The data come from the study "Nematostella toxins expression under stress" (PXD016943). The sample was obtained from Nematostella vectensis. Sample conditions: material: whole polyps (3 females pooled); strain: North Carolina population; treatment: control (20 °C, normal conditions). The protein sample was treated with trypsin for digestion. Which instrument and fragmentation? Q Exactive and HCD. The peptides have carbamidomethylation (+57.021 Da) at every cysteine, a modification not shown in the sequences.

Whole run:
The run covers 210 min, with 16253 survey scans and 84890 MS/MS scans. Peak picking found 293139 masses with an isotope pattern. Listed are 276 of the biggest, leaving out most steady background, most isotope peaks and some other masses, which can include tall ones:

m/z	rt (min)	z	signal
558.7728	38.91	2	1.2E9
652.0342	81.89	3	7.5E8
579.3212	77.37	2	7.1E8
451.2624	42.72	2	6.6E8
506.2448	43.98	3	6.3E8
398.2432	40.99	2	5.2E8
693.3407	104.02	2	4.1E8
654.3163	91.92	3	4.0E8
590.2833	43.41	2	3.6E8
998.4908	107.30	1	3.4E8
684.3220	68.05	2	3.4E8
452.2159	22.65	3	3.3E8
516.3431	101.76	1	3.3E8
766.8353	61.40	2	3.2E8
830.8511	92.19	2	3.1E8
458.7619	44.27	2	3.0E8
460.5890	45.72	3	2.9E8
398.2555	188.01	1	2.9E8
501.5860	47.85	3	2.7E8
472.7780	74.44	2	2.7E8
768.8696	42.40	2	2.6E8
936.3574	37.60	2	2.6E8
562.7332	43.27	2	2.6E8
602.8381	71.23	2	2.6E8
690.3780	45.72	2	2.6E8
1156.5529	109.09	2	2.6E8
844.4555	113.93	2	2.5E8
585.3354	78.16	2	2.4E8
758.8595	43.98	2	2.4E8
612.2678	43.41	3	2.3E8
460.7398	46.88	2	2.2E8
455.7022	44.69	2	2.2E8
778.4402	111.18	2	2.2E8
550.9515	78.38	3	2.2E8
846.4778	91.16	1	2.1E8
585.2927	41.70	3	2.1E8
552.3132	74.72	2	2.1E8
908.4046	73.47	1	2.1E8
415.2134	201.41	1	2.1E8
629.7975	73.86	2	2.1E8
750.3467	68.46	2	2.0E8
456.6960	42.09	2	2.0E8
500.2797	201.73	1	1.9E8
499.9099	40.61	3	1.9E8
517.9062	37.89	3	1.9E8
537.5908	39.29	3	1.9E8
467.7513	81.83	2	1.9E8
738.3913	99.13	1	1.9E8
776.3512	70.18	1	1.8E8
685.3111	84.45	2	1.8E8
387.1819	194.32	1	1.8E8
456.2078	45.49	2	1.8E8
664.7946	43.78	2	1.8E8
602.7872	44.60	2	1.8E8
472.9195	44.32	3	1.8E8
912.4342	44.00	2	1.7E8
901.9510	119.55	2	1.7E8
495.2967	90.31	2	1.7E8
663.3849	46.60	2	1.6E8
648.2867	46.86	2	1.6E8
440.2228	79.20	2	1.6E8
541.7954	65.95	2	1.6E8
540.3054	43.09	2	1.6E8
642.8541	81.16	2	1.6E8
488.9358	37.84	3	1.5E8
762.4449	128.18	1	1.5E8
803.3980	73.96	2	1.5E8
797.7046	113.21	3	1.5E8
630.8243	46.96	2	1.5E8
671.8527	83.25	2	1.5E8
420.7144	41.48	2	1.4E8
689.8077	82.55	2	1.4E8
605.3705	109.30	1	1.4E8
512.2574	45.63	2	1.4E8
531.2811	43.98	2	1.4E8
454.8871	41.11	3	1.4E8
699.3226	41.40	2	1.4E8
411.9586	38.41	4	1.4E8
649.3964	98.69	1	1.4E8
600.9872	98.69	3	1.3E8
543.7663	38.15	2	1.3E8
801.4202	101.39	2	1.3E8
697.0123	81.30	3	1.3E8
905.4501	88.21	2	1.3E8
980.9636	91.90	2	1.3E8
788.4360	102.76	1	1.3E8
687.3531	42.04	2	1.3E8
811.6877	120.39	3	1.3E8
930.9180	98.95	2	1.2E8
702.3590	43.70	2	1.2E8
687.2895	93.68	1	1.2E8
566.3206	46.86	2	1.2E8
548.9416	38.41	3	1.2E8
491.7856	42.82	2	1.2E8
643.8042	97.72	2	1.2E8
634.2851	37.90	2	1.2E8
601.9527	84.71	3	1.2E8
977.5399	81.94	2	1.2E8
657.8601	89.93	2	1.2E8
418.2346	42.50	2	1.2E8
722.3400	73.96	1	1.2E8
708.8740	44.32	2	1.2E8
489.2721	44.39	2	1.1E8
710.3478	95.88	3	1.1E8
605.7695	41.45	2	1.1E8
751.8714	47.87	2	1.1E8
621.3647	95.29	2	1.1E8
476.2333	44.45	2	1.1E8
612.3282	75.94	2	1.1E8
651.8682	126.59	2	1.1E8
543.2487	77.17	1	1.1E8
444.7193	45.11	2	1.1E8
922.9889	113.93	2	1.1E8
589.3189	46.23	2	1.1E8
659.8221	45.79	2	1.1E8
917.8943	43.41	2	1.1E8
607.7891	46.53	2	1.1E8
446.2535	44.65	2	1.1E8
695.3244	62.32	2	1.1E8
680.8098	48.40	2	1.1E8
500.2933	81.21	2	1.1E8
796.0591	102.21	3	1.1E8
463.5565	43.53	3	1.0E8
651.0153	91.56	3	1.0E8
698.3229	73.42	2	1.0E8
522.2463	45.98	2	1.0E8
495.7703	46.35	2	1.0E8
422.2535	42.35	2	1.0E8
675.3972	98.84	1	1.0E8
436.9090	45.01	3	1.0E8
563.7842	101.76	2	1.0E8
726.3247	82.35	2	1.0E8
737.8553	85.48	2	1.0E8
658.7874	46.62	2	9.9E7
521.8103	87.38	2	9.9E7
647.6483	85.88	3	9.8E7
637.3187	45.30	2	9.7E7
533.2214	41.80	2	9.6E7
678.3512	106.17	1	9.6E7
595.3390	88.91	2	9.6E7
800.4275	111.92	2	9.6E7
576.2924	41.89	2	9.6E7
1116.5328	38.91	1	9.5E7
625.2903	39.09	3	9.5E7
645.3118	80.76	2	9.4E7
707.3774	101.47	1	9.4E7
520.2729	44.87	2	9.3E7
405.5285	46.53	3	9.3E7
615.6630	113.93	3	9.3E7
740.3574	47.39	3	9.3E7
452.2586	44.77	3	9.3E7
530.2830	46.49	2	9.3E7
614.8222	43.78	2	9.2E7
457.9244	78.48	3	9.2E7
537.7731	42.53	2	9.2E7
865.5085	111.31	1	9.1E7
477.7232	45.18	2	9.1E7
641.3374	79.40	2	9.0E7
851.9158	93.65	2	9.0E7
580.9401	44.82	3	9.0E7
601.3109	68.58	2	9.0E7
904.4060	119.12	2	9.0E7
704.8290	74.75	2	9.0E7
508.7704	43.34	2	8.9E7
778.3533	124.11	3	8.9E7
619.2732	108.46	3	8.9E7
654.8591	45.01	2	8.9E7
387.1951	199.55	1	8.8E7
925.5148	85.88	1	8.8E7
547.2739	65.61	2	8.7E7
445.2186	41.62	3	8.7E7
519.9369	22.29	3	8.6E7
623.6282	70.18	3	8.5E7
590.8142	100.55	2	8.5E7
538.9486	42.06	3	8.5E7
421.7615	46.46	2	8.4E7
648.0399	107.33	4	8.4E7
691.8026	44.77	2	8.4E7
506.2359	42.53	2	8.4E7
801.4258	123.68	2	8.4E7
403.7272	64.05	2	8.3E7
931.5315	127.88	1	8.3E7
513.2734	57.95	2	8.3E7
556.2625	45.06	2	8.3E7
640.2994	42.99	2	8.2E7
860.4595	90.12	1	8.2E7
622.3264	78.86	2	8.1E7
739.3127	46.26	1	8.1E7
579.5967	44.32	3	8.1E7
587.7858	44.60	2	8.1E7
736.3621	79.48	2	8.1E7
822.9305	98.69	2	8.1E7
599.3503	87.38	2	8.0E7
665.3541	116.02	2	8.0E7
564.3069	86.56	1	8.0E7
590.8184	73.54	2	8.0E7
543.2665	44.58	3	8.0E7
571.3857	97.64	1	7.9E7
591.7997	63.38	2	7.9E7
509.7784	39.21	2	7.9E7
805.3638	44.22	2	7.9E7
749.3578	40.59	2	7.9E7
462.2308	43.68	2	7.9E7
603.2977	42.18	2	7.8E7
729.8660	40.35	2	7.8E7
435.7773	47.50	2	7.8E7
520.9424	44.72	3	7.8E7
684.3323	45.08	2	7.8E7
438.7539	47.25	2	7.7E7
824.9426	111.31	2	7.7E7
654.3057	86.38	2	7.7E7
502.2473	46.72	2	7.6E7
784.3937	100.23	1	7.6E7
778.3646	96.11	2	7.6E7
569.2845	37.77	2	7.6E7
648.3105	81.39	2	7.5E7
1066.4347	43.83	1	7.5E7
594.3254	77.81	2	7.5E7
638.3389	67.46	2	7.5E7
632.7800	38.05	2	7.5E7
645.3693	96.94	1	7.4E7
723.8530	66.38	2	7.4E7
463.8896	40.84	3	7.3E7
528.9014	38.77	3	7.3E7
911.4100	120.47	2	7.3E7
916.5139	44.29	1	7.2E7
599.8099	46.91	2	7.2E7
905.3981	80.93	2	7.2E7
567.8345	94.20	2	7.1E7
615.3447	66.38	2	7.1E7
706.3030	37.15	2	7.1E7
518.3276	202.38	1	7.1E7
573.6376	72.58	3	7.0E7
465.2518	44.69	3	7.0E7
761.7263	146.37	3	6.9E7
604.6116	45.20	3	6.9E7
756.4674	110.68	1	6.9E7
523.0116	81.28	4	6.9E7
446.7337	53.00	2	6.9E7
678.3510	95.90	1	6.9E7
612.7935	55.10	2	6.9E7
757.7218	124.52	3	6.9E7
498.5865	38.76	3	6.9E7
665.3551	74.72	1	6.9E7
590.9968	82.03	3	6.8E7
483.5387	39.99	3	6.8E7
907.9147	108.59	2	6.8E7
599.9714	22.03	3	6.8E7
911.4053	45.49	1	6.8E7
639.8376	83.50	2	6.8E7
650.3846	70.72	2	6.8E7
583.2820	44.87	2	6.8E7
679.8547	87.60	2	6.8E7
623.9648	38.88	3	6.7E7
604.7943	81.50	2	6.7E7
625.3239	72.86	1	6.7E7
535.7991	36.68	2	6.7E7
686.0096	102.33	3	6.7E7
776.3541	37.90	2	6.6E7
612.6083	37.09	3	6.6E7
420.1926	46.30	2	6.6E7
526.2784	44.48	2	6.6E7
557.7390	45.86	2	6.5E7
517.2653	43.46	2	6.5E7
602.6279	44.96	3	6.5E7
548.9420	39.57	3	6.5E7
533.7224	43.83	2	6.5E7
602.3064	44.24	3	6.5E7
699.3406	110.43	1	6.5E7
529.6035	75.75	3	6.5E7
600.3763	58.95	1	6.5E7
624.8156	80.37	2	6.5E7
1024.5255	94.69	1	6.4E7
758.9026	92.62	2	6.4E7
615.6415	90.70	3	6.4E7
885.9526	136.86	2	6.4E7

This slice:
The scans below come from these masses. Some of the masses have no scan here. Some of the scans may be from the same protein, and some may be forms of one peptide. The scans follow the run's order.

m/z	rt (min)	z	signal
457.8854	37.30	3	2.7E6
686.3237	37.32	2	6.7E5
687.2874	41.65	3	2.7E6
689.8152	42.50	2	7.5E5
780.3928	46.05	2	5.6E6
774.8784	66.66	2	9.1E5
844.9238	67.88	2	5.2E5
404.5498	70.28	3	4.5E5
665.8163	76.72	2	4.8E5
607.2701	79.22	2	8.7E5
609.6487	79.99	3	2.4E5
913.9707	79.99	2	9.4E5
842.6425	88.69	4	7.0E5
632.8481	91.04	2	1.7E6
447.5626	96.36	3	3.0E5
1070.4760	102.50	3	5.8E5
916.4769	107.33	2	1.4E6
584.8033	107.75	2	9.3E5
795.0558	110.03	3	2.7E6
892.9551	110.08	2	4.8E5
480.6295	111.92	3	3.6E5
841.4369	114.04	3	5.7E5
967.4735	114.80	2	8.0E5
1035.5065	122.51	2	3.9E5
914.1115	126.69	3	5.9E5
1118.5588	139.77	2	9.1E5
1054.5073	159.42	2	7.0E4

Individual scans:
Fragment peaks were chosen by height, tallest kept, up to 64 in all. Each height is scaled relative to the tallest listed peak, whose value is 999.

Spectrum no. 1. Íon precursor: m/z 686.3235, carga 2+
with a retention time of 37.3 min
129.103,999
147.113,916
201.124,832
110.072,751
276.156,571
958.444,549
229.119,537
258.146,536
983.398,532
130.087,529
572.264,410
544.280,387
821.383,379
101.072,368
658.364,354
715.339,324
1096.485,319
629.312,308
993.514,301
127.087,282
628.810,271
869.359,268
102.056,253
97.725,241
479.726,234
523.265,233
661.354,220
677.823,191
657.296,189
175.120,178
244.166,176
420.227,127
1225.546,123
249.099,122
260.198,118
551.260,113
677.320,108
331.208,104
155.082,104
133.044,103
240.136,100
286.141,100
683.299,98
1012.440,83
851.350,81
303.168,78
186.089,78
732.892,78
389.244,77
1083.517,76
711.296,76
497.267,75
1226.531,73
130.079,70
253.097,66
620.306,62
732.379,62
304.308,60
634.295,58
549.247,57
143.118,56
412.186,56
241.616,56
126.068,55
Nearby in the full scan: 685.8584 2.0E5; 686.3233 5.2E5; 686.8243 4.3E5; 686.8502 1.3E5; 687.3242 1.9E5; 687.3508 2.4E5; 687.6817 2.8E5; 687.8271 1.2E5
Marked peaks: 101.072 -> imm Q | 102.056 -> imm E | 110.072 -> imm H | 129.103 -> y1-18 | 130.087 -> y1-17 | 133.044 -> imm C(cam) | 147.113 -> y1 | 186.089 -> GQ internal | 201.124 -> a2 | 229.119 -> b2 | 258.146 -> a3 | 276.156 -> y2 | 286.141 -> b3 | 389.244 -> y3 | 479.726 -> y8^2 | 523.265 -> a5 | 551.260 -> b5 | 572.264 -> y10^2 | 628.810 -> y11^2 | 629.312 -> y11^2 13C | 661.354 -> y6 | 677.320 -> p-18^2 | 683.299 -> a6 | 711.296 -> b6 | 821.383 -> y7 | 851.350 -> b8-18 | 869.359 -> b8 | 958.444 -> y8 | 983.398 -> b9 | 1096.485 -> b10 | 1225.546 -> b11
Candidates:
1. DLGQHCSANIEK 0.99

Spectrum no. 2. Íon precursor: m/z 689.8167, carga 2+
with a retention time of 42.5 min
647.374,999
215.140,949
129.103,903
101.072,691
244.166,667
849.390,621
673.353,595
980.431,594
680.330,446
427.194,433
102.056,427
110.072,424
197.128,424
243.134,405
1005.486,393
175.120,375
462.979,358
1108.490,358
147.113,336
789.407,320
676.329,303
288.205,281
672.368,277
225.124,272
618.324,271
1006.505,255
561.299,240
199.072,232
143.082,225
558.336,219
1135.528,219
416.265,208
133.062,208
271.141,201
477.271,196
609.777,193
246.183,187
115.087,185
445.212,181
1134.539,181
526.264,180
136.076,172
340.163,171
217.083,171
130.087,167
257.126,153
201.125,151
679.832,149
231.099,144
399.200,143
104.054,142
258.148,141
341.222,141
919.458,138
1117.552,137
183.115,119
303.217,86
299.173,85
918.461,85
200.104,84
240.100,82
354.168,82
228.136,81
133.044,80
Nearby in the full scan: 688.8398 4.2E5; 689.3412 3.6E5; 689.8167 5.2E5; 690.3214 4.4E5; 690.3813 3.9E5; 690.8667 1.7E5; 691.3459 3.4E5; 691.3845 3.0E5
Marked peaks: 101.072 -> imm Q | 104.054 -> imm M | 115.087 -> a2 | 133.044 -> imm C(cam) | 143.082 -> b2 | 175.120 -> y1 | 271.141 -> b3 | 399.200 -> b4 | 416.265 -> y3 | 609.777 -> y10-18^2 | 618.324 -> y5 | 849.390 -> y7 | 980.431 -> y8 | 1108.490 -> y9
Candidates:
1. AAQQMCASDLQR 0.99

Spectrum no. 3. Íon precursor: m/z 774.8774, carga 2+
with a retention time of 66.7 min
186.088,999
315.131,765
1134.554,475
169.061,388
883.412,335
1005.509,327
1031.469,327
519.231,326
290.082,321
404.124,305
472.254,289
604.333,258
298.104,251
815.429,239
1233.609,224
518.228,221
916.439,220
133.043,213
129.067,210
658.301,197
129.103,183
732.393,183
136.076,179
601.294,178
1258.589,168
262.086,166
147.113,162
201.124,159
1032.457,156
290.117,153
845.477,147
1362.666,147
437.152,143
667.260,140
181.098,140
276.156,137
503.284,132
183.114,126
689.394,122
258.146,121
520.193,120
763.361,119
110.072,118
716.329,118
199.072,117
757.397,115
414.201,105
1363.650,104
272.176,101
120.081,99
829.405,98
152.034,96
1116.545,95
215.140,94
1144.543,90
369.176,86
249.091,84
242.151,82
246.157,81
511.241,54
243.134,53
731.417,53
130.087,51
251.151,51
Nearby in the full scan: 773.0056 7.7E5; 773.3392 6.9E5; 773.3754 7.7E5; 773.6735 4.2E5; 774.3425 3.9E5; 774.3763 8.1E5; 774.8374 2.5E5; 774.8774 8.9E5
Marked peaks: 129.103 -> y1-18 | 130.087 -> y1-17 | 133.043 -> imm C(cam) | 147.113 -> y1 | 169.061 -> b2-17 | 186.088 -> b2 | 215.140 -> LE-28 internal | 242.151 -> LQ internal | 243.134 -> LE internal | 258.146 -> y2-18 | 262.086 -> EC-28 internal | 276.156 -> y2 | 290.082 -> EC internal | 298.104 -> b3-17 | 315.131 -> b3 | 414.201 -> b4 | 503.284 -> y4 | 604.333 -> y5 | 732.393 -> y6 | 845.477 -> y7 | 1005.509 -> y8 | 1116.545 -> y9-18 | 1134.554 -> y9 | 1233.609 -> y10 | 1362.666 -> y11
Candidates:
1. GQEVECLQTNLEK as its M+1 isotope 0.99

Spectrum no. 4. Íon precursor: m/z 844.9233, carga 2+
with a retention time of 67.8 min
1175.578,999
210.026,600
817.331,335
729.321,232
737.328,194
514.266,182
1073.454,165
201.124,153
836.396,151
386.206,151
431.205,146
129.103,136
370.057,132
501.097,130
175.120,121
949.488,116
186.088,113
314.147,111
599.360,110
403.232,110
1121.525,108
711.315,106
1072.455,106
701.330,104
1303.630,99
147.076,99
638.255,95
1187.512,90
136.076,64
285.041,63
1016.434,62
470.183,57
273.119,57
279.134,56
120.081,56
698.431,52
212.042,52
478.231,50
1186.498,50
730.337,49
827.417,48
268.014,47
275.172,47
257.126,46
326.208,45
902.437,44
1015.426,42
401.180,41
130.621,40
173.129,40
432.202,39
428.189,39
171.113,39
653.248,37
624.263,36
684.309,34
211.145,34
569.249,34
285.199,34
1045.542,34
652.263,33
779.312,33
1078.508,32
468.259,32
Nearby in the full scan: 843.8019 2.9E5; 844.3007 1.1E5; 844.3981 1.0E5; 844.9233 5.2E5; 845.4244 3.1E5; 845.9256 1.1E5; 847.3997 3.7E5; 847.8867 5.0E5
Marked peaks: 173.129 -> a2 | 175.120 -> y1 | 201.124 -> b2 | 273.119 -> SGQ internal | 314.147 -> GQQ internal | 386.206 -> b4 | 401.180 -> SGQQ internal | 478.231 -> y4 | 514.266 -> b5 | 638.255 -> y5 | 737.328 -> y6 | 836.396 -> y7 | 949.488 -> y8 | 1078.508 -> y9 | 1175.578 -> y10 | 1303.630 -> y11
Candidates:
1. LSGQQPELVVCSSER 0.99

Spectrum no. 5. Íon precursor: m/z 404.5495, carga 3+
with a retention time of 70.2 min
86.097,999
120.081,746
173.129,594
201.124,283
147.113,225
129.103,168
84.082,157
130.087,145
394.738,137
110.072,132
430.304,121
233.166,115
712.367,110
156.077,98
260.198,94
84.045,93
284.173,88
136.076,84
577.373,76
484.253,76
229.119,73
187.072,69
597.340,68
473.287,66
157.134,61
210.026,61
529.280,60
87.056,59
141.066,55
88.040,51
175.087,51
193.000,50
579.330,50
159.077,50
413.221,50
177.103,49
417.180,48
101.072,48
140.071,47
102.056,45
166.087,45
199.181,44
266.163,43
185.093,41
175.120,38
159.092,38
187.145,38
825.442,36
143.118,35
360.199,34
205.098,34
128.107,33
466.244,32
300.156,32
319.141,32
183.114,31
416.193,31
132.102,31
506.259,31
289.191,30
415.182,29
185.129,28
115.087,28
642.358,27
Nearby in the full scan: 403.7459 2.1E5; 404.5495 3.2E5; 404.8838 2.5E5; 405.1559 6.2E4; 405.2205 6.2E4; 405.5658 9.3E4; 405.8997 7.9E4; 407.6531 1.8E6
Marked peaks: 84.045 -> imm E-18 | 84.082 -> imm K-17 | 86.097 -> imm L/I | 88.040 -> imm D | 102.056 -> imm E | 110.072 -> imm H | 129.103 -> y1-18 | 130.087 -> y1-17 | 147.113 -> y1 | 157.134 -> LA-28 internal | 159.077 -> AD-28 internal | 173.129 -> a2 | 183.114 -> b2-18 | 185.129 -> LA internal | 187.072 -> AD internal | 201.124 -> b2 | 229.119 -> DL internal | 266.163 -> y2-18 | 284.173 -> y2 | 300.156 -> LAD internal | 413.221 -> y3 | 415.182 -> ADLD internal | 466.244 -> y4-18 | 484.253 -> y4 | 506.259 -> y9^2 | 579.330 -> y5-18 | 597.340 -> y5 | 712.367 -> y6 | 825.442 -> y7
Candidates:
1. SLADLDLAEHK 0.99

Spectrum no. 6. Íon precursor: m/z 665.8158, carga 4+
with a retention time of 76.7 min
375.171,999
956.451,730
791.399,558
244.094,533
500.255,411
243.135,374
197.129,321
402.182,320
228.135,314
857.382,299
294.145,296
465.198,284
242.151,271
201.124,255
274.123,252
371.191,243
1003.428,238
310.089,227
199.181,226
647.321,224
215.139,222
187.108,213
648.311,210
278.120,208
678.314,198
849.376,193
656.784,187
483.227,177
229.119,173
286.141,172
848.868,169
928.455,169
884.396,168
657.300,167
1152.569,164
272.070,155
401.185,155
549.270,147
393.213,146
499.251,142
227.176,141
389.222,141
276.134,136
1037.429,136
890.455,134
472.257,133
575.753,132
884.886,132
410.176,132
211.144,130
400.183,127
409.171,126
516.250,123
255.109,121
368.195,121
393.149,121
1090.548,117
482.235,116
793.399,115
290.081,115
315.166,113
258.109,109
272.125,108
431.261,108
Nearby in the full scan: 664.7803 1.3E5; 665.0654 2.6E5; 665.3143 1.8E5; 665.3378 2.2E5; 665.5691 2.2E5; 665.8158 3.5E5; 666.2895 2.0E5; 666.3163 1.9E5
Marked peaks: 215.139 -> a2 | 243.135 -> b2 | 315.166 -> b5^2 | 472.257 -> y8-18^2 | 549.270 -> y4 | 678.314 -> y5 | 791.399 -> y6 | 848.868 -> b14^2 | 849.376 -> b14^2 13C | 884.396 -> b15^2 | 890.455 -> y7
Candidates:
1. IEEKEEDEDVHTQNAVIECLEK as its M+3 isotope 0.55
2. IEEKEEDEDVHTQN(deam)AVIECLEK as its M+2 isotope 0.25
3. IEEKEEDEDVHTQ(deam)NAVIECLEK as its M+2 isotope 0.10
Deamidation and a 13C precursor both add about 1 Da.

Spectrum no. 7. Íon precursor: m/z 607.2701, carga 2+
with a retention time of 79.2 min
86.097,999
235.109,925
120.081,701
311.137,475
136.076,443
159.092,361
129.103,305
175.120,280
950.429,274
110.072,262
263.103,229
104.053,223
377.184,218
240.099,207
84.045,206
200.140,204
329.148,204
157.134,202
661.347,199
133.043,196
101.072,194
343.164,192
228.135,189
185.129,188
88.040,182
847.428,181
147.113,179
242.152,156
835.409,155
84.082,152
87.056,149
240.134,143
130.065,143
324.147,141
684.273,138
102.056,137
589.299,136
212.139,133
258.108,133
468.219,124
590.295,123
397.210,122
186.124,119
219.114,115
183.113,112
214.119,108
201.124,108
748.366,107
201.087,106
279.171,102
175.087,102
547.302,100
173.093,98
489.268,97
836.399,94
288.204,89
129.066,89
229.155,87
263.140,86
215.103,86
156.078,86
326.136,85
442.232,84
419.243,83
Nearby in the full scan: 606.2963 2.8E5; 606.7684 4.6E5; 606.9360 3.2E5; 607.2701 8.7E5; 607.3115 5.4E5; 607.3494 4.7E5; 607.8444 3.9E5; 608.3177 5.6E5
Marked peaks: 84.082 -> imm K-17 | 86.097 -> imm L/I | 87.056 -> imm N | 88.040 -> a1 | 120.081 -> imm F | 129.103 -> y1-18 | 133.043 -> imm C(cam) | 147.113 -> y1 | 235.109 -> a2 | 263.103 -> b2 | 329.148 -> VDN internal | 343.164 -> DNL internal | 442.232 -> VDNL internal | 489.268 -> y4 | 748.366 -> y6 | 950.429 -> y8
Candidates:
1. DFDSCVDNLK as its M+1 isotope 0.75

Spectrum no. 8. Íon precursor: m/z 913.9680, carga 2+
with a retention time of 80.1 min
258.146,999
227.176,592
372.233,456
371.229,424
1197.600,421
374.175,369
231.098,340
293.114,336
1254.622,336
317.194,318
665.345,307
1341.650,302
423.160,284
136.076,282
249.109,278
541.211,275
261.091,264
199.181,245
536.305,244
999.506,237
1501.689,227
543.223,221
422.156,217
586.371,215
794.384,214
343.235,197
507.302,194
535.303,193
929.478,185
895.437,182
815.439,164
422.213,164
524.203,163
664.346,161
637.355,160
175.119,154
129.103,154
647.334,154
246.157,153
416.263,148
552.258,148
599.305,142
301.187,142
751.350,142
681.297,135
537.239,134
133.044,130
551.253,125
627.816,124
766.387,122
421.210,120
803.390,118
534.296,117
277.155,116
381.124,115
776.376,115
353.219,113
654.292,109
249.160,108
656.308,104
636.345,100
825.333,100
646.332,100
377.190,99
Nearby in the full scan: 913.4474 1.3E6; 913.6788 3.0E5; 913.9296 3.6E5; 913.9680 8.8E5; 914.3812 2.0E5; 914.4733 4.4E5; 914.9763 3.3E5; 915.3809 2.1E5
Marked peaks: 133.044 -> imm C(cam) | 175.119 -> y1 | 199.181 -> a2 | 227.176 -> b2 | 246.157 -> y2 | 317.194 -> y3 | 416.263 -> y4 | 586.371 -> y6 | 599.305 -> y13^2 | 627.816 -> y14^2 | 751.350 -> y16^2 | 766.387 -> b8-18 | 815.439 -> y9 | 929.478 -> y10 | 1197.600 -> y13 | 1254.622 -> y14 | 1341.650 -> y15 | 1501.689 -> y16
Candidates:
1. LLVCSGPGNNGGDGLVAAR 0.99

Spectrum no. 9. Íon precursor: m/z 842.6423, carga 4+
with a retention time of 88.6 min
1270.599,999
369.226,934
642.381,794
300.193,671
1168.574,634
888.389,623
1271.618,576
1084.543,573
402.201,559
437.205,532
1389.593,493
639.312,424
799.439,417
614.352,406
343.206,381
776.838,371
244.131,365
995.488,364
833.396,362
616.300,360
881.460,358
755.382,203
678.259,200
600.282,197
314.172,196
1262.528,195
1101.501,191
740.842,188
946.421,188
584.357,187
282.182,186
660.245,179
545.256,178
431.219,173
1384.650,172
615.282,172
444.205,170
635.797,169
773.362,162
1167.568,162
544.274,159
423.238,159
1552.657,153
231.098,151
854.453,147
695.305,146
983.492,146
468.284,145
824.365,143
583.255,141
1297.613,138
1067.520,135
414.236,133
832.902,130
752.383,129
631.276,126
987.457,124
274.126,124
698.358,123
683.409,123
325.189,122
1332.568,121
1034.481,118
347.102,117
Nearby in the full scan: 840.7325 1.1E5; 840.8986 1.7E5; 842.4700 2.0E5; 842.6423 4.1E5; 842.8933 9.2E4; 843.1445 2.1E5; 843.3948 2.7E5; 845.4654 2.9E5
Marked peaks: 314.172 -> b3 | 444.205 -> y3 | 545.256 -> y4 | 631.276 -> y10^2 | 695.305 -> y12^2 | 773.362 -> y6 | 776.838 -> y13^2 | 824.365 -> y14-18^2 | 888.389 -> y7 | 946.421 -> y16^2 | 987.457 -> y8 | 1101.501 -> y9 | 1297.613 -> b23^2 | 1332.568 -> y11 | 1389.593 -> y12 | 1552.657 -> y13
Candidates:
1. IAETEEGENIKFNPELYGACNVDVETHCK as its M+1 isotope 0.70
2. IAETEEGENIKFN(deam)PELYGACNVDVETHCK 0.10
3. IAETEEGEN(deam)IKFNPELYGACNVDVETHCK 0.10
Deamidation and a 13C precursor both add about 1 Da.

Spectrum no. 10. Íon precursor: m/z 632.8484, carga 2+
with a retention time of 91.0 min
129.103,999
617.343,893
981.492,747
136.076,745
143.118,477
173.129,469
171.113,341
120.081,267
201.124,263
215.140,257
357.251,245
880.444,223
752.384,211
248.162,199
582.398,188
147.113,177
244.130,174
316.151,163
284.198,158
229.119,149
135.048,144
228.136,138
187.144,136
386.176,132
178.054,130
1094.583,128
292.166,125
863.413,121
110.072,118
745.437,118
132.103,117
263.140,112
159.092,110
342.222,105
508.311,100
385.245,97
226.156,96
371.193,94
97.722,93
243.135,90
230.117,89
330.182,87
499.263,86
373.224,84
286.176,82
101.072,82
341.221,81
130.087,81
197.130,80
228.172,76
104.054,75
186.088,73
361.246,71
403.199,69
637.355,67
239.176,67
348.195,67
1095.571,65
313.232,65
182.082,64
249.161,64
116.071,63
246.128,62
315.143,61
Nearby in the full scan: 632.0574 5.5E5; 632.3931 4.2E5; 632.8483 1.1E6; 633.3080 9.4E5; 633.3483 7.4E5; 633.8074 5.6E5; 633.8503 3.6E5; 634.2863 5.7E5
Marked peaks: 101.072 -> imm Q | 120.081 -> imm F | 129.103 -> y1-18 | 130.087 -> y1-17 | 143.118 -> a2 | 147.113 -> y1 | 171.113 -> b2 | 248.162 -> y2 | 284.198 -> b3 | 357.251 -> a4 | 361.246 -> y3 | 385.245 -> b4 | 508.311 -> y4 | 637.355 -> y5 | 752.384 -> y6 | 863.413 -> y7-17 | 880.444 -> y7 | 981.492 -> y8 | 1094.583 -> y9
Candidates:
1. GLITQDEFLTK 0.99

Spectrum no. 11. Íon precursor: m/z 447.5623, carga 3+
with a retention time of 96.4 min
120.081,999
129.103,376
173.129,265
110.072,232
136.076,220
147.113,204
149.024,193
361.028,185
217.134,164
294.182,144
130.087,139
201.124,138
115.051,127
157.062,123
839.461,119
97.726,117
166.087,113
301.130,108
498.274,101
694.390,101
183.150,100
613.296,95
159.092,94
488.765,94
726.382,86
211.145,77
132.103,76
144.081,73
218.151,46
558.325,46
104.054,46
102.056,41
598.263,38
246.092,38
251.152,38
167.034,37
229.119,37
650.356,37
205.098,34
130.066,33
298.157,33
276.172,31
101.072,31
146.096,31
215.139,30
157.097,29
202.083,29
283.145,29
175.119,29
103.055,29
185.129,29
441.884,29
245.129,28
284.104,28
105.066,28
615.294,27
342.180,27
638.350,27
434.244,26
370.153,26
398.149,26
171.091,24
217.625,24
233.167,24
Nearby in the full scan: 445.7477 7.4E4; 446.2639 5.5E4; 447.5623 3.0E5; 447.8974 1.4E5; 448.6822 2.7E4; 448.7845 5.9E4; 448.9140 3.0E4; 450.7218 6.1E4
Marked peaks: 110.072 -> imm H | 120.081 -> imm F | 129.103 -> y1-18 | 130.087 -> y1-17 | 136.076 -> imm Y | 147.113 -> y1 | 201.124 -> ID-28 internal | 202.083 -> b2 | 205.098 -> GF internal | 229.119 -> ID internal | 251.152 -> HL internal | 276.172 -> y2-18 | 294.182 -> y2 | 301.130 -> YH internal | 441.884 -> p-17^3 | 488.765 -> y8^2 | 498.274 -> y4 | 598.263 -> b5-17 | 613.296 -> y5 | 615.294 -> b5 | 726.382 -> y6 | 839.461 -> y7
Candidates:
1. SNYHLIDGFFK 0.99

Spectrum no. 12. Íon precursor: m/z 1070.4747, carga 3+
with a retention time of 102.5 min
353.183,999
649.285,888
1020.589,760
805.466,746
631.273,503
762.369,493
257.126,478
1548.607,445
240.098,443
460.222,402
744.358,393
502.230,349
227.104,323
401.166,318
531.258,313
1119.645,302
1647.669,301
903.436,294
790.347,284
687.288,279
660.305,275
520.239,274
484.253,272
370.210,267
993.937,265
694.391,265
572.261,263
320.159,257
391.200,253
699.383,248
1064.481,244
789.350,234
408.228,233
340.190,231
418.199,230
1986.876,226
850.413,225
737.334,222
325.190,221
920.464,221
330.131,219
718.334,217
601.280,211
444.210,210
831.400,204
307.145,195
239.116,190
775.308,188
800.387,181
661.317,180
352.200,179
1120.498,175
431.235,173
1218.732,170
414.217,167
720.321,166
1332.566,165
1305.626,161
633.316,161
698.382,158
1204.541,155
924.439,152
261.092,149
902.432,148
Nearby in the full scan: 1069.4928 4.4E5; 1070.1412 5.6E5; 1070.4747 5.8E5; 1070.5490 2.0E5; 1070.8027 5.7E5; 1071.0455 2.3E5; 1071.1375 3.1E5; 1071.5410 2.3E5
Marked peaks: 239.116 -> b2-18 | 240.098 -> b2-17 | 257.126 -> b2 | 307.145 -> y2 | 325.190 -> INP internal | 340.190 -> PEI internal | 352.200 -> b3-18 | 353.183 -> b3-17 | 370.210 -> b3 | 444.210 -> y3 | 520.239 -> y8-18^2 | 572.261 -> y4 | 687.288 -> y5 | 800.387 -> y6 | 993.937 -> y16^2 | 1204.541 -> b10-18 | 1548.607 -> y12 | 1647.669 -> y13 | 1986.876 -> y16
Candidates:
1. QQLMEDYSINPEIVSECDQEIDQHCK as its M+1 isotope 0.90

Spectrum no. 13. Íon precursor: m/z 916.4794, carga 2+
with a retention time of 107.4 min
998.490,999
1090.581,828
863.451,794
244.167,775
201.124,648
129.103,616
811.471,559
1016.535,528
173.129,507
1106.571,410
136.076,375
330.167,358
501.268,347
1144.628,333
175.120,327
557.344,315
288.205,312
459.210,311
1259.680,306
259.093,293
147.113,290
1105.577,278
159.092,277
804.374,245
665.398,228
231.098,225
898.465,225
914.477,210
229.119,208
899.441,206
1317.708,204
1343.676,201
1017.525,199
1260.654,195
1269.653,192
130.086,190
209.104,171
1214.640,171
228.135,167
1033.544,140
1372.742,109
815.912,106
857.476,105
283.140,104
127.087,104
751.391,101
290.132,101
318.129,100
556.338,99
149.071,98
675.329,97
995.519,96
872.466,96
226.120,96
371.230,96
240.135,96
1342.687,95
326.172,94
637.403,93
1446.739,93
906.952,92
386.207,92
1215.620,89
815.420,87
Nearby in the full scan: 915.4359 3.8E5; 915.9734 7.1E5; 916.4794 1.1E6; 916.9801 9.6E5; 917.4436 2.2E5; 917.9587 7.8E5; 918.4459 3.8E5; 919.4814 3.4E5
Marked peaks: 129.103 -> y1-18 | 130.086 -> y1-17 | 147.113 -> y1 | 228.135 -> IGG internal | 240.135 -> b3-18 | 371.230 -> y3-18 | 386.207 -> b4 | 863.451 -> y7 | 1016.535 -> y9-17 | 1090.581 -> y10 | 1317.708 -> y12 | 1446.739 -> y13
Candidates:
1. VSAQENIGGIPTEFLEK 0.90

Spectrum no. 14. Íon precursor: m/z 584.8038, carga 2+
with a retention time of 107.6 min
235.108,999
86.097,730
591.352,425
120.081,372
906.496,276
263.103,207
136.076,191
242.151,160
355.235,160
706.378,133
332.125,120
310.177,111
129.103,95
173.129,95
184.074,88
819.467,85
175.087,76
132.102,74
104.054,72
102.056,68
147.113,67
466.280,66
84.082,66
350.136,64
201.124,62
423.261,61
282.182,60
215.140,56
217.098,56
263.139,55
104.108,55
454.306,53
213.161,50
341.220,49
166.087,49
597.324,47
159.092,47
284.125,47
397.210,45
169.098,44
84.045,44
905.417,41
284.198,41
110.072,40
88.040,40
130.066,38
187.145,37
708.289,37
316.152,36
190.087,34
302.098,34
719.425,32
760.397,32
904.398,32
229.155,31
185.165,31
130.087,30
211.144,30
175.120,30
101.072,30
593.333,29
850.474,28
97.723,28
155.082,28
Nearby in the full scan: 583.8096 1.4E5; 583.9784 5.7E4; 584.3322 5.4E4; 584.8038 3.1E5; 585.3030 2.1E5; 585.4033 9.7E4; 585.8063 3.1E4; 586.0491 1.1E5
Marked peaks: 84.082 -> imm K-17 | 86.097 -> imm L/I | 88.040 -> a1 | 120.081 -> imm F | 129.103 -> y1-18 | 130.087 -> y1-17 | 136.076 -> imm Y | 147.113 -> y1 | 169.098 -> PA internal | 173.129 -> SL-28 internal | 201.124 -> SL internal | 235.108 -> a2 | 263.103 -> b2 | 282.182 -> PAL internal | 284.125 -> DPA internal | 310.177 -> y2 | 316.152 -> SLD internal | 332.125 -> b3-18 | 350.136 -> b3 | 397.210 -> LDPA internal | 423.261 -> y3 | 591.352 -> y5 | 706.378 -> y6 | 819.467 -> y7 | 906.496 -> y8
Candidates:
1. DFSLDPALYK 0.99

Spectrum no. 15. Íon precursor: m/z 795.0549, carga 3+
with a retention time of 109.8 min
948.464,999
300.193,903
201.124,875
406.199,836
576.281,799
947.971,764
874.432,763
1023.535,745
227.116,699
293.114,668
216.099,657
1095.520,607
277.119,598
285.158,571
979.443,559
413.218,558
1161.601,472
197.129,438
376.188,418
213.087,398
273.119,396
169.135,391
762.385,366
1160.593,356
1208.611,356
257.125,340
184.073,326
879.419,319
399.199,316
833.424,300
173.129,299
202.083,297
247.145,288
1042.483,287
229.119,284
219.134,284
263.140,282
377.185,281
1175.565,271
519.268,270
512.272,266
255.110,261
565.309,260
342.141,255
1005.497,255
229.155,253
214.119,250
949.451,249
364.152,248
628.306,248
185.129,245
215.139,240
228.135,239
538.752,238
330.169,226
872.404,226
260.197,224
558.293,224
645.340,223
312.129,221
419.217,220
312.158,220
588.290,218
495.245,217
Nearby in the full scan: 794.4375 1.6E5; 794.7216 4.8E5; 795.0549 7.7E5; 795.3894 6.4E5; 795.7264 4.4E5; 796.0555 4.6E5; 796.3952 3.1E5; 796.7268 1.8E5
Marked peaks: 260.197 -> y2 | 538.752 -> b10^2 | 588.290 -> b11^2 | 645.340 -> y11-18^2 | 762.385 -> y6 | 833.424 -> y7 | 979.443 -> b9 | 1095.520 -> y9 | 1175.565 -> b11 | 1208.611 -> y10
Candidates:
1. EGKTDVYADPVLFDACINDIK 0.90

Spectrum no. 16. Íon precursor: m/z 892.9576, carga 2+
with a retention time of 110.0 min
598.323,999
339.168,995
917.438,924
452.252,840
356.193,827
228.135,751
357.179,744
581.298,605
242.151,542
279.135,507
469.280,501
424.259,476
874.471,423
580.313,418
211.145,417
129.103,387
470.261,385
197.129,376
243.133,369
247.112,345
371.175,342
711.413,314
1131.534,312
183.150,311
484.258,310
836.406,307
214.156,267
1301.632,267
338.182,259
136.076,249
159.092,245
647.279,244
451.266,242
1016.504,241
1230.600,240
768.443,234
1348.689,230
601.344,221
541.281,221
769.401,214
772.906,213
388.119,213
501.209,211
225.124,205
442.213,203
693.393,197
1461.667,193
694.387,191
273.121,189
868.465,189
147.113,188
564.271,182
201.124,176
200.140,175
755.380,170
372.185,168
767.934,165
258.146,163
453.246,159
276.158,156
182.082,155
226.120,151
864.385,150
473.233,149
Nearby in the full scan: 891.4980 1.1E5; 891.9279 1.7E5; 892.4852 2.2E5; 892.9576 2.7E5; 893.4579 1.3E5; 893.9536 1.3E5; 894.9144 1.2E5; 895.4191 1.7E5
Marked peaks: 129.103 -> y1-18 | 147.113 -> y1 | 159.092 -> imm W | 183.150 -> a2 | 211.145 -> b2 | 258.146 -> y2-18 | 276.158 -> y2 | 371.175 -> PLC internal | 442.213 -> PLCA internal | 473.233 -> y4-17 | 484.258 -> b4 | 541.281 -> PLCAV internal | 769.401 -> b7 | 836.406 -> y15^2 | 868.465 -> b8 | 917.438 -> y8 | 1016.504 -> y9 | 1131.534 -> y10 | 1230.600 -> y11 | 1301.632 -> y12 | 1461.667 -> y13
Candidates:
1. IPLCAVDVPSGWDVEK 0.99

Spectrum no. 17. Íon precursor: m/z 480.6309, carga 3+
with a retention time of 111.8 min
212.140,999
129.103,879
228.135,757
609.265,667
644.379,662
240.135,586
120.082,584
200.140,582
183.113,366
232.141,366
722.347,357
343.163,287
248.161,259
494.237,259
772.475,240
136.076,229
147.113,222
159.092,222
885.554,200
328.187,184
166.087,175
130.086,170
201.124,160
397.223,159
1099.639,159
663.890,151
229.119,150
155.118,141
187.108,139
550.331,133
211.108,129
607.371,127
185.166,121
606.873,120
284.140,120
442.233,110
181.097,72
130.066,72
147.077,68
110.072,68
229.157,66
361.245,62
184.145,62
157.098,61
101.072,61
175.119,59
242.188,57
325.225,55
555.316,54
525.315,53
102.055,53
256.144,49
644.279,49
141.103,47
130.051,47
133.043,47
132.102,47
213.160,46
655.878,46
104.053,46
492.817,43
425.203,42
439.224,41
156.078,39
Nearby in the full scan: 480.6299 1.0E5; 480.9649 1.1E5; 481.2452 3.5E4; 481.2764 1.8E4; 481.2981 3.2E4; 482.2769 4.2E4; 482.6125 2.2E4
Marked peaks: 129.103 -> y1-18 | 130.086 -> y1-17 | 147.113 -> y1 | 159.092 -> imm W | 200.140 -> a2 | 211.108 -> b2-17 | 228.135 -> b2 | 248.161 -> y2 | 328.187 -> LDV internal | 343.163 -> NLD internal | 361.245 -> y3 | 397.223 -> PWI internal | 439.224 -> b4-17 | 442.233 -> NLDV internal | 492.817 -> y8^2 | 550.331 -> y9^2 | 555.316 -> b5 | 606.873 -> y10^2 | 607.371 -> y10^2 13C | 644.379 -> y5 | 663.890 -> y11^2 | 772.475 -> y6 | 885.554 -> y7
Candidates:
1. INLDVLKPWITK 0.99

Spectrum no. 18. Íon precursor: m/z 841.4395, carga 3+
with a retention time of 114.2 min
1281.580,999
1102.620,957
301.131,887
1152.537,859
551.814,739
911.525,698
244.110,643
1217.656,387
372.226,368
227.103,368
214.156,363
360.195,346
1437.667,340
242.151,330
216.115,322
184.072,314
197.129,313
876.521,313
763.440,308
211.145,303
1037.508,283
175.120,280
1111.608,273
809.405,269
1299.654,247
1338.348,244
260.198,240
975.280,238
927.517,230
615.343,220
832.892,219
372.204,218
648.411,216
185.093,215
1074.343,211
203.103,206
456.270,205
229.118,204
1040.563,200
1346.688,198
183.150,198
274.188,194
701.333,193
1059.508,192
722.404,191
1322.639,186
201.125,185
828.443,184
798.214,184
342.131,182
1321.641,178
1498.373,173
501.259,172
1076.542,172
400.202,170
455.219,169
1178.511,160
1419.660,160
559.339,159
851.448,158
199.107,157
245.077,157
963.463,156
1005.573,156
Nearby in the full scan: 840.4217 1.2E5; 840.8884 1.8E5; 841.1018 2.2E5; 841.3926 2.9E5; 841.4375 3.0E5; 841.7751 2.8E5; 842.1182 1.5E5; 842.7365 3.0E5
Marked peaks: 214.156 -> a2 | 242.151 -> b2 | 260.198 -> y2 | 342.131 -> EDP internal | 455.219 -> DPEI internal | 551.814 -> y9^2 | 648.411 -> y5 | 701.333 -> b12-18^2 | 763.440 -> y6 | 876.521 -> y7 | 1005.573 -> y8 | 1059.508 -> b9-17 | 1076.542 -> b9 | 1102.620 -> y9 | 1217.656 -> y10 | 1346.688 -> y11 | 1419.660 -> b12
Candidates:
1. QLFAKEETEVEDPEIDFQLIK as its M+1 isotope 0.99

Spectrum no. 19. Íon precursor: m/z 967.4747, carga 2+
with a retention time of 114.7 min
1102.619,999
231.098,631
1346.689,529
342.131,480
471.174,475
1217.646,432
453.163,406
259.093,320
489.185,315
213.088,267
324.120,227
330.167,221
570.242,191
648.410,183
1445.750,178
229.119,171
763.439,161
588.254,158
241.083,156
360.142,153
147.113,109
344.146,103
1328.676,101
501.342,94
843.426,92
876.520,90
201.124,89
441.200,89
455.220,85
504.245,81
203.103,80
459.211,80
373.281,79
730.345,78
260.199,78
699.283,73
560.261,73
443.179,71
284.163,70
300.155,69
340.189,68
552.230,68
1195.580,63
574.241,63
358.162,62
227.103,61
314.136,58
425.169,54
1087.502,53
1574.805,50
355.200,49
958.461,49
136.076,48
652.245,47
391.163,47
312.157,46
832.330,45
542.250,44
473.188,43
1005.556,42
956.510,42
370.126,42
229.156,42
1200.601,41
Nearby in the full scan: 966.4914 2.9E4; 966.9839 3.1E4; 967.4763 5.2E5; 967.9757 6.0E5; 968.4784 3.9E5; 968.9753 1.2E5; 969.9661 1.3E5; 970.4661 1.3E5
Marked peaks: 147.113 -> y1 | 201.124 -> EV-28 internal | 213.088 -> DP internal | 227.103 -> PE internal | 229.119 -> EV internal | 231.098 -> a2 | 241.083 -> b2-18 | 259.093 -> b2 | 260.199 -> y2 | 312.157 -> TEV-18 internal | 330.167 -> TEV internal | 340.189 -> PEI internal | 342.131 -> b3-18 | 344.146 -> VED internal | 358.162 -> EVE internal | 360.142 -> b3 | 373.281 -> y3 | 391.163 -> DFQ internal | 441.200 -> VEDP internal | 459.211 -> ETEV internal | 471.174 -> b4-18 | 473.188 -> EVED internal | 489.185 -> b4 | 501.342 -> y4 | 504.245 -> IDFQ internal | 560.261 -> a5 | 570.242 -> b5-18 | 588.254 -> b5 | 648.410 -> y5 | 699.283 -> b6-18 | 730.345 -> PEIDFQ internal | 763.439 -> y6 | 832.330 -> b7 | 876.520 -> y7 | 958.461 -> p-18^2 | 1102.619 -> y9 | 1217.646 -> y10 | 1328.676 -> y11-18 | 1346.689 -> y11 | 1445.750 -> y12 | 1574.805 -> y13
Candidates:
1. EETEVEDPEIDFQLIK 0.99

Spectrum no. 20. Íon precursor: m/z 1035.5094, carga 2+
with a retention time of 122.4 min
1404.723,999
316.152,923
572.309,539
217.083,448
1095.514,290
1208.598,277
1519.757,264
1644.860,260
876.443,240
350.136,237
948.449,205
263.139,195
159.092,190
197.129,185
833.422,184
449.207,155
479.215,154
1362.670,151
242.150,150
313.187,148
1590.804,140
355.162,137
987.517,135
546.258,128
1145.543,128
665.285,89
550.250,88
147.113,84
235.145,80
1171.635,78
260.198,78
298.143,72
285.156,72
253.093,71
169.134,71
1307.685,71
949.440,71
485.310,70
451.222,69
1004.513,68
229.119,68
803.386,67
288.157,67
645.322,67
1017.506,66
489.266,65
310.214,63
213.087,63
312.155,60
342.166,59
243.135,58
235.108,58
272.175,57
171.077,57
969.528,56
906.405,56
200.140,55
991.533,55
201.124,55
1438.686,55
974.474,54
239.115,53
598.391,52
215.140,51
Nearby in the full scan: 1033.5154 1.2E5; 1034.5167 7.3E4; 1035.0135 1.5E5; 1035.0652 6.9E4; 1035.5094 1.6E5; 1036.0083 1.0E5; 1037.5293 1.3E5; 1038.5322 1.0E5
Marked peaks: 147.113 -> y1 | 169.134 -> PV-28 internal | 197.129 -> PV internal | 201.124 -> DI-28 internal | 213.087 -> DP internal | 217.083 -> b2 | 229.119 -> DI internal | 235.108 -> YA internal | 235.145 -> VY-28 internal | 260.198 -> y2 | 263.139 -> VY internal | 288.157 -> a3 | 298.143 -> b3-18 | 310.214 -> PVL internal | 312.155 -> DPV internal | 316.152 -> b3 | 350.136 -> YAD internal | 449.207 -> DVYA internal | 451.222 -> a4 | 479.215 -> b4 | 489.266 -> y4 | 550.250 -> b5 | 572.309 -> PVLFD internal | 645.322 -> y11-18^2 | 665.285 -> b6 | 833.422 -> y7 | 948.449 -> y8 | 974.474 -> b9 | 1095.514 -> y9 | 1208.598 -> y10 | 1307.685 -> y11 | 1404.723 -> y12 | 1519.757 -> y13 | 1590.804 -> y14
Candidates:
1. TDVYADPVLFDACINDIK as its M+1 isotope 0.99

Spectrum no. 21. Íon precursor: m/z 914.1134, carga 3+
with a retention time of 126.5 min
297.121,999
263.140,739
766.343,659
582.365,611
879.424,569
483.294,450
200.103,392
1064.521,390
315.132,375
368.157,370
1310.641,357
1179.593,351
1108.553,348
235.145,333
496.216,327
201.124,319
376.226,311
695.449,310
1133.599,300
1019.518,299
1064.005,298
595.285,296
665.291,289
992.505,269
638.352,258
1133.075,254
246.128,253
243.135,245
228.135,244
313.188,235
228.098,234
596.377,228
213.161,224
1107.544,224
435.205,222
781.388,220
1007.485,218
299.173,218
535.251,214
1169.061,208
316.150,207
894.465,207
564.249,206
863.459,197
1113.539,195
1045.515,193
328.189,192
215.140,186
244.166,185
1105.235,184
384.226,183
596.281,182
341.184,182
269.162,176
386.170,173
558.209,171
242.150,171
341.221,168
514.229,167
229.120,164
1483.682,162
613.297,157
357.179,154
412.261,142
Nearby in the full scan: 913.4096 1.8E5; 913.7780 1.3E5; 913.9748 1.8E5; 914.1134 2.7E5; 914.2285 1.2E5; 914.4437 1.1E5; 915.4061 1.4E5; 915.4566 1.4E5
Marked peaks: 297.121 -> b3-18 | 299.173 -> AQV internal | 315.132 -> b3 | 341.221 -> QVL internal | 368.157 -> b4-18 | 386.170 -> b4 | 435.205 -> y3 | 496.216 -> b5-18 | 514.229 -> b5 | 564.249 -> y4 | 595.285 -> b6-18 | 613.297 -> b6 | 665.291 -> y5 | 766.343 -> y6 | 879.424 -> y7 | 992.505 -> y8 | 1064.005 -> y17^2 | 1107.544 -> y9 | 1108.553 -> y9 13C | 1113.539 -> y18^2 | 1169.061 -> y19-17^2 | 1483.682 -> y12
Candidates:
1. EGQAQVLECLKDNFDILTTECQK as its M+1 isotope 0.99

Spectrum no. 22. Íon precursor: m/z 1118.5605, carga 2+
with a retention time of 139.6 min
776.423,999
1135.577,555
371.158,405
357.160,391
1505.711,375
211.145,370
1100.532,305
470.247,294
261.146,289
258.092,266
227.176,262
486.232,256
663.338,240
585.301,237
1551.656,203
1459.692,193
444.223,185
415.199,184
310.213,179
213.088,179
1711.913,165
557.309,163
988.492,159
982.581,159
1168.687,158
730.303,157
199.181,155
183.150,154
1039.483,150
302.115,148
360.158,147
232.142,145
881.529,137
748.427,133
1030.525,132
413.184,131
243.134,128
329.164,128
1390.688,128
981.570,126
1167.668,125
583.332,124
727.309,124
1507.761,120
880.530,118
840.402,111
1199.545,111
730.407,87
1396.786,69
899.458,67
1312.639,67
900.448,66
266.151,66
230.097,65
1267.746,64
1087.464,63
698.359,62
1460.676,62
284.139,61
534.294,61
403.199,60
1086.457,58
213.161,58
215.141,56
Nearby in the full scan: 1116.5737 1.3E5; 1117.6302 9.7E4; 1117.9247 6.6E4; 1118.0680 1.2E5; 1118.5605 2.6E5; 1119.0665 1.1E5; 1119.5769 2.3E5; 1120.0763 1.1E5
Marked peaks: 243.134 -> y2-18 | 261.146 -> y2 | 357.160 -> PCV internal | 360.158 -> PDF internal | 371.158 -> PGTD internal | 403.199 -> b3-18 | 470.247 -> PCVL internal | 534.294 -> b4 | 583.332 -> PCVLL internal | 663.338 -> b5 | 748.427 -> a6 | 776.423 -> b6 | 988.492 -> b8 | 1100.532 -> y10 | 1135.577 -> b9 | 1390.688 -> b12 | 1459.692 -> y13 | 1505.711 -> b13
Candidates:
1. KYELELPDFPGTDPCVLLE as its M+1 isotope 0.90

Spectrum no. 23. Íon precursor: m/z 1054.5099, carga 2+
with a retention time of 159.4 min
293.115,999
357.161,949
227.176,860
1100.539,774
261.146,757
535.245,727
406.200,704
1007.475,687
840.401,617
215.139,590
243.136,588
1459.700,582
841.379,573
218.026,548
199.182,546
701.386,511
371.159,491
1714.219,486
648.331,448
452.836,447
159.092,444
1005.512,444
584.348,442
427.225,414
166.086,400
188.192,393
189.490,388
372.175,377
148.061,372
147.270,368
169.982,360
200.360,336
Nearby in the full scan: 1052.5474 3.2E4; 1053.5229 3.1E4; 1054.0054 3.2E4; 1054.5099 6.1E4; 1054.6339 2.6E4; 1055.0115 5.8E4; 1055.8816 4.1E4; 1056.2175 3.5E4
Marked peaks: 148.061 -> y1 | 243.136 -> y2-18 | 261.146 -> y2 | 293.115 -> b2 | 357.161 -> PCV internal | 371.159 -> PGTD internal | 406.200 -> b3 | 535.245 -> b4 | 648.331 -> b5 | 1007.475 -> b8 | 1100.539 -> y10 | 1459.700 -> y13
Candidates:
1. YELELPDFPGTDPCVLLE as its M+1 isotope 0.90

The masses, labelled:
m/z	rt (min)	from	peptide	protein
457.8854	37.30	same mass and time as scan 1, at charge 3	DLGQHCSANIEK	Golgi apparatus protein 1 (A7RHA9)
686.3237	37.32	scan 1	DLGQHCSANIEK	Golgi apparatus protein 1 (A7RHA9)
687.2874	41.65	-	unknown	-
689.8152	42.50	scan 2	AAQQMCASDLQR	Golgi apparatus protein 1 (A7RHA9)
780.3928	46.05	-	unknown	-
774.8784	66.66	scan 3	GQEVECLQTNLEK as its M+1 isotope	Golgi apparatus protein 1 (A7RHA9)
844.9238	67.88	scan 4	LSGQQPELVVCSSER	Uncharacterized protein (A7RT03)
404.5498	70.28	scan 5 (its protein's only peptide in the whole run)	SLADLDLAEHK	ADP-ribosylglycohydrolase (A7S8N1) (rests on one peptide)
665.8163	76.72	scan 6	IEEKEEDEDVHTQNAVIECLEK as its M+3 isotope (uncertain)	Golgi apparatus protein 1 (A7RHA9)
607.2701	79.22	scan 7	DFDSCVDNLK as its M+1 isotope (uncertain)	Uncharacterized protein (A7RT03), if the peptide is right
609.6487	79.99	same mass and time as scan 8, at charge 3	LLVCSGPGNNGGDGLVAAR	v1g228490
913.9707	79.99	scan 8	LLVCSGPGNNGGDGLVAAR	v1g228490
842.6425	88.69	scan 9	IAETEEGENIKFNPELYGACNVDVETHCK as its M+1 isotope (uncertain)	Golgi apparatus protein 1 (A7RHA9)
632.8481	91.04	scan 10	GLITQDEFLTK	Uncharacterized protein (A7RT03)
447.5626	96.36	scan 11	SNYHLIDGFFK	Golgi apparatus protein 1 (A7RHA9)
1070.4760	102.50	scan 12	QQLMEDYSINPEIVSECDQEIDQHCK as its M+1 isotope	Golgi apparatus protein 1 (A7RHA9)
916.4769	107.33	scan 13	VSAQENIGGIPTEFLEK	Serine/arginine repetitive matrix protein 1 (A7SUQ0)
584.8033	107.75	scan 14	DFSLDPALYK	Golgi apparatus protein 1 (A7RHA9)
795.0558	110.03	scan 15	EGKTDVYADPVLFDACINDIK	Golgi apparatus protein 1 (A7RHA9)
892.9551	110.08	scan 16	IPLCAVDVPSGWDVEK	v1g228490
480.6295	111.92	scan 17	INLDVLKPWITK	Serine/arginine repetitive matrix protein 1 (A7SUQ0)
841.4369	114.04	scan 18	QLFAKEETEVEDPEIDFQLIK as its M+1 isotope	Golgi apparatus protein 1 (A7RHA9)
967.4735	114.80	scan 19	EETEVEDPEIDFQLIK	Golgi apparatus protein 1 (A7RHA9)
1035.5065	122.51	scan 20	TDVYADPVLFDACINDIK as its M+1 isotope	Golgi apparatus protein 1 (A7RHA9)
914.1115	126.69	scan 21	EGQAQVLECLKDNFDILTTECQK as its M+1 isotope	Golgi apparatus protein 1 (A7RHA9)
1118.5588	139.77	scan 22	KYELELPDFPGTDPCVLLE as its M+1 isotope	v1g228490
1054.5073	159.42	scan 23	YELELPDFPGTDPCVLLE as its M+1 isotope	v1g228490

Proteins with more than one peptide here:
- Scans 1, 2, 3, 6, 9, 11, 12, 14, 15, 18, 19, 20 and 21: 13 peptides of Golgi apparatus protein 1 (NEMVEDRAFT_v1g81294, A7RHA9). These scans cover residues 64-75, 121-131, 145-166, 320-345, 451-460, 535-559, 698-726, 730-773 and 943-963 of its 1065 residues.
- Scans 4 and 10: 2 peptides of Uncharacterized protein (NEMVEDRAFT_v1g240466, A7RT03). These scans cover residues 131-141 and 566-580 of its 853 residues. Scan 7 may belong here too.
- Scans 8, 16, 22 and 23: 4 peptides of NAD(P)H-hydrate epimerase (v1g228490, A7RPT4). These scans cover residues 52-70, 152-167 and 210-228 of its 228 residues.
- Scans 13 and 17: 2 peptides of Serine/arginine repetitive matrix protein 1 (NEMVEDRAFT_v1g132837, A7SUQ0). These scans cover residues 38-49 and 106-122 of its 139 residues.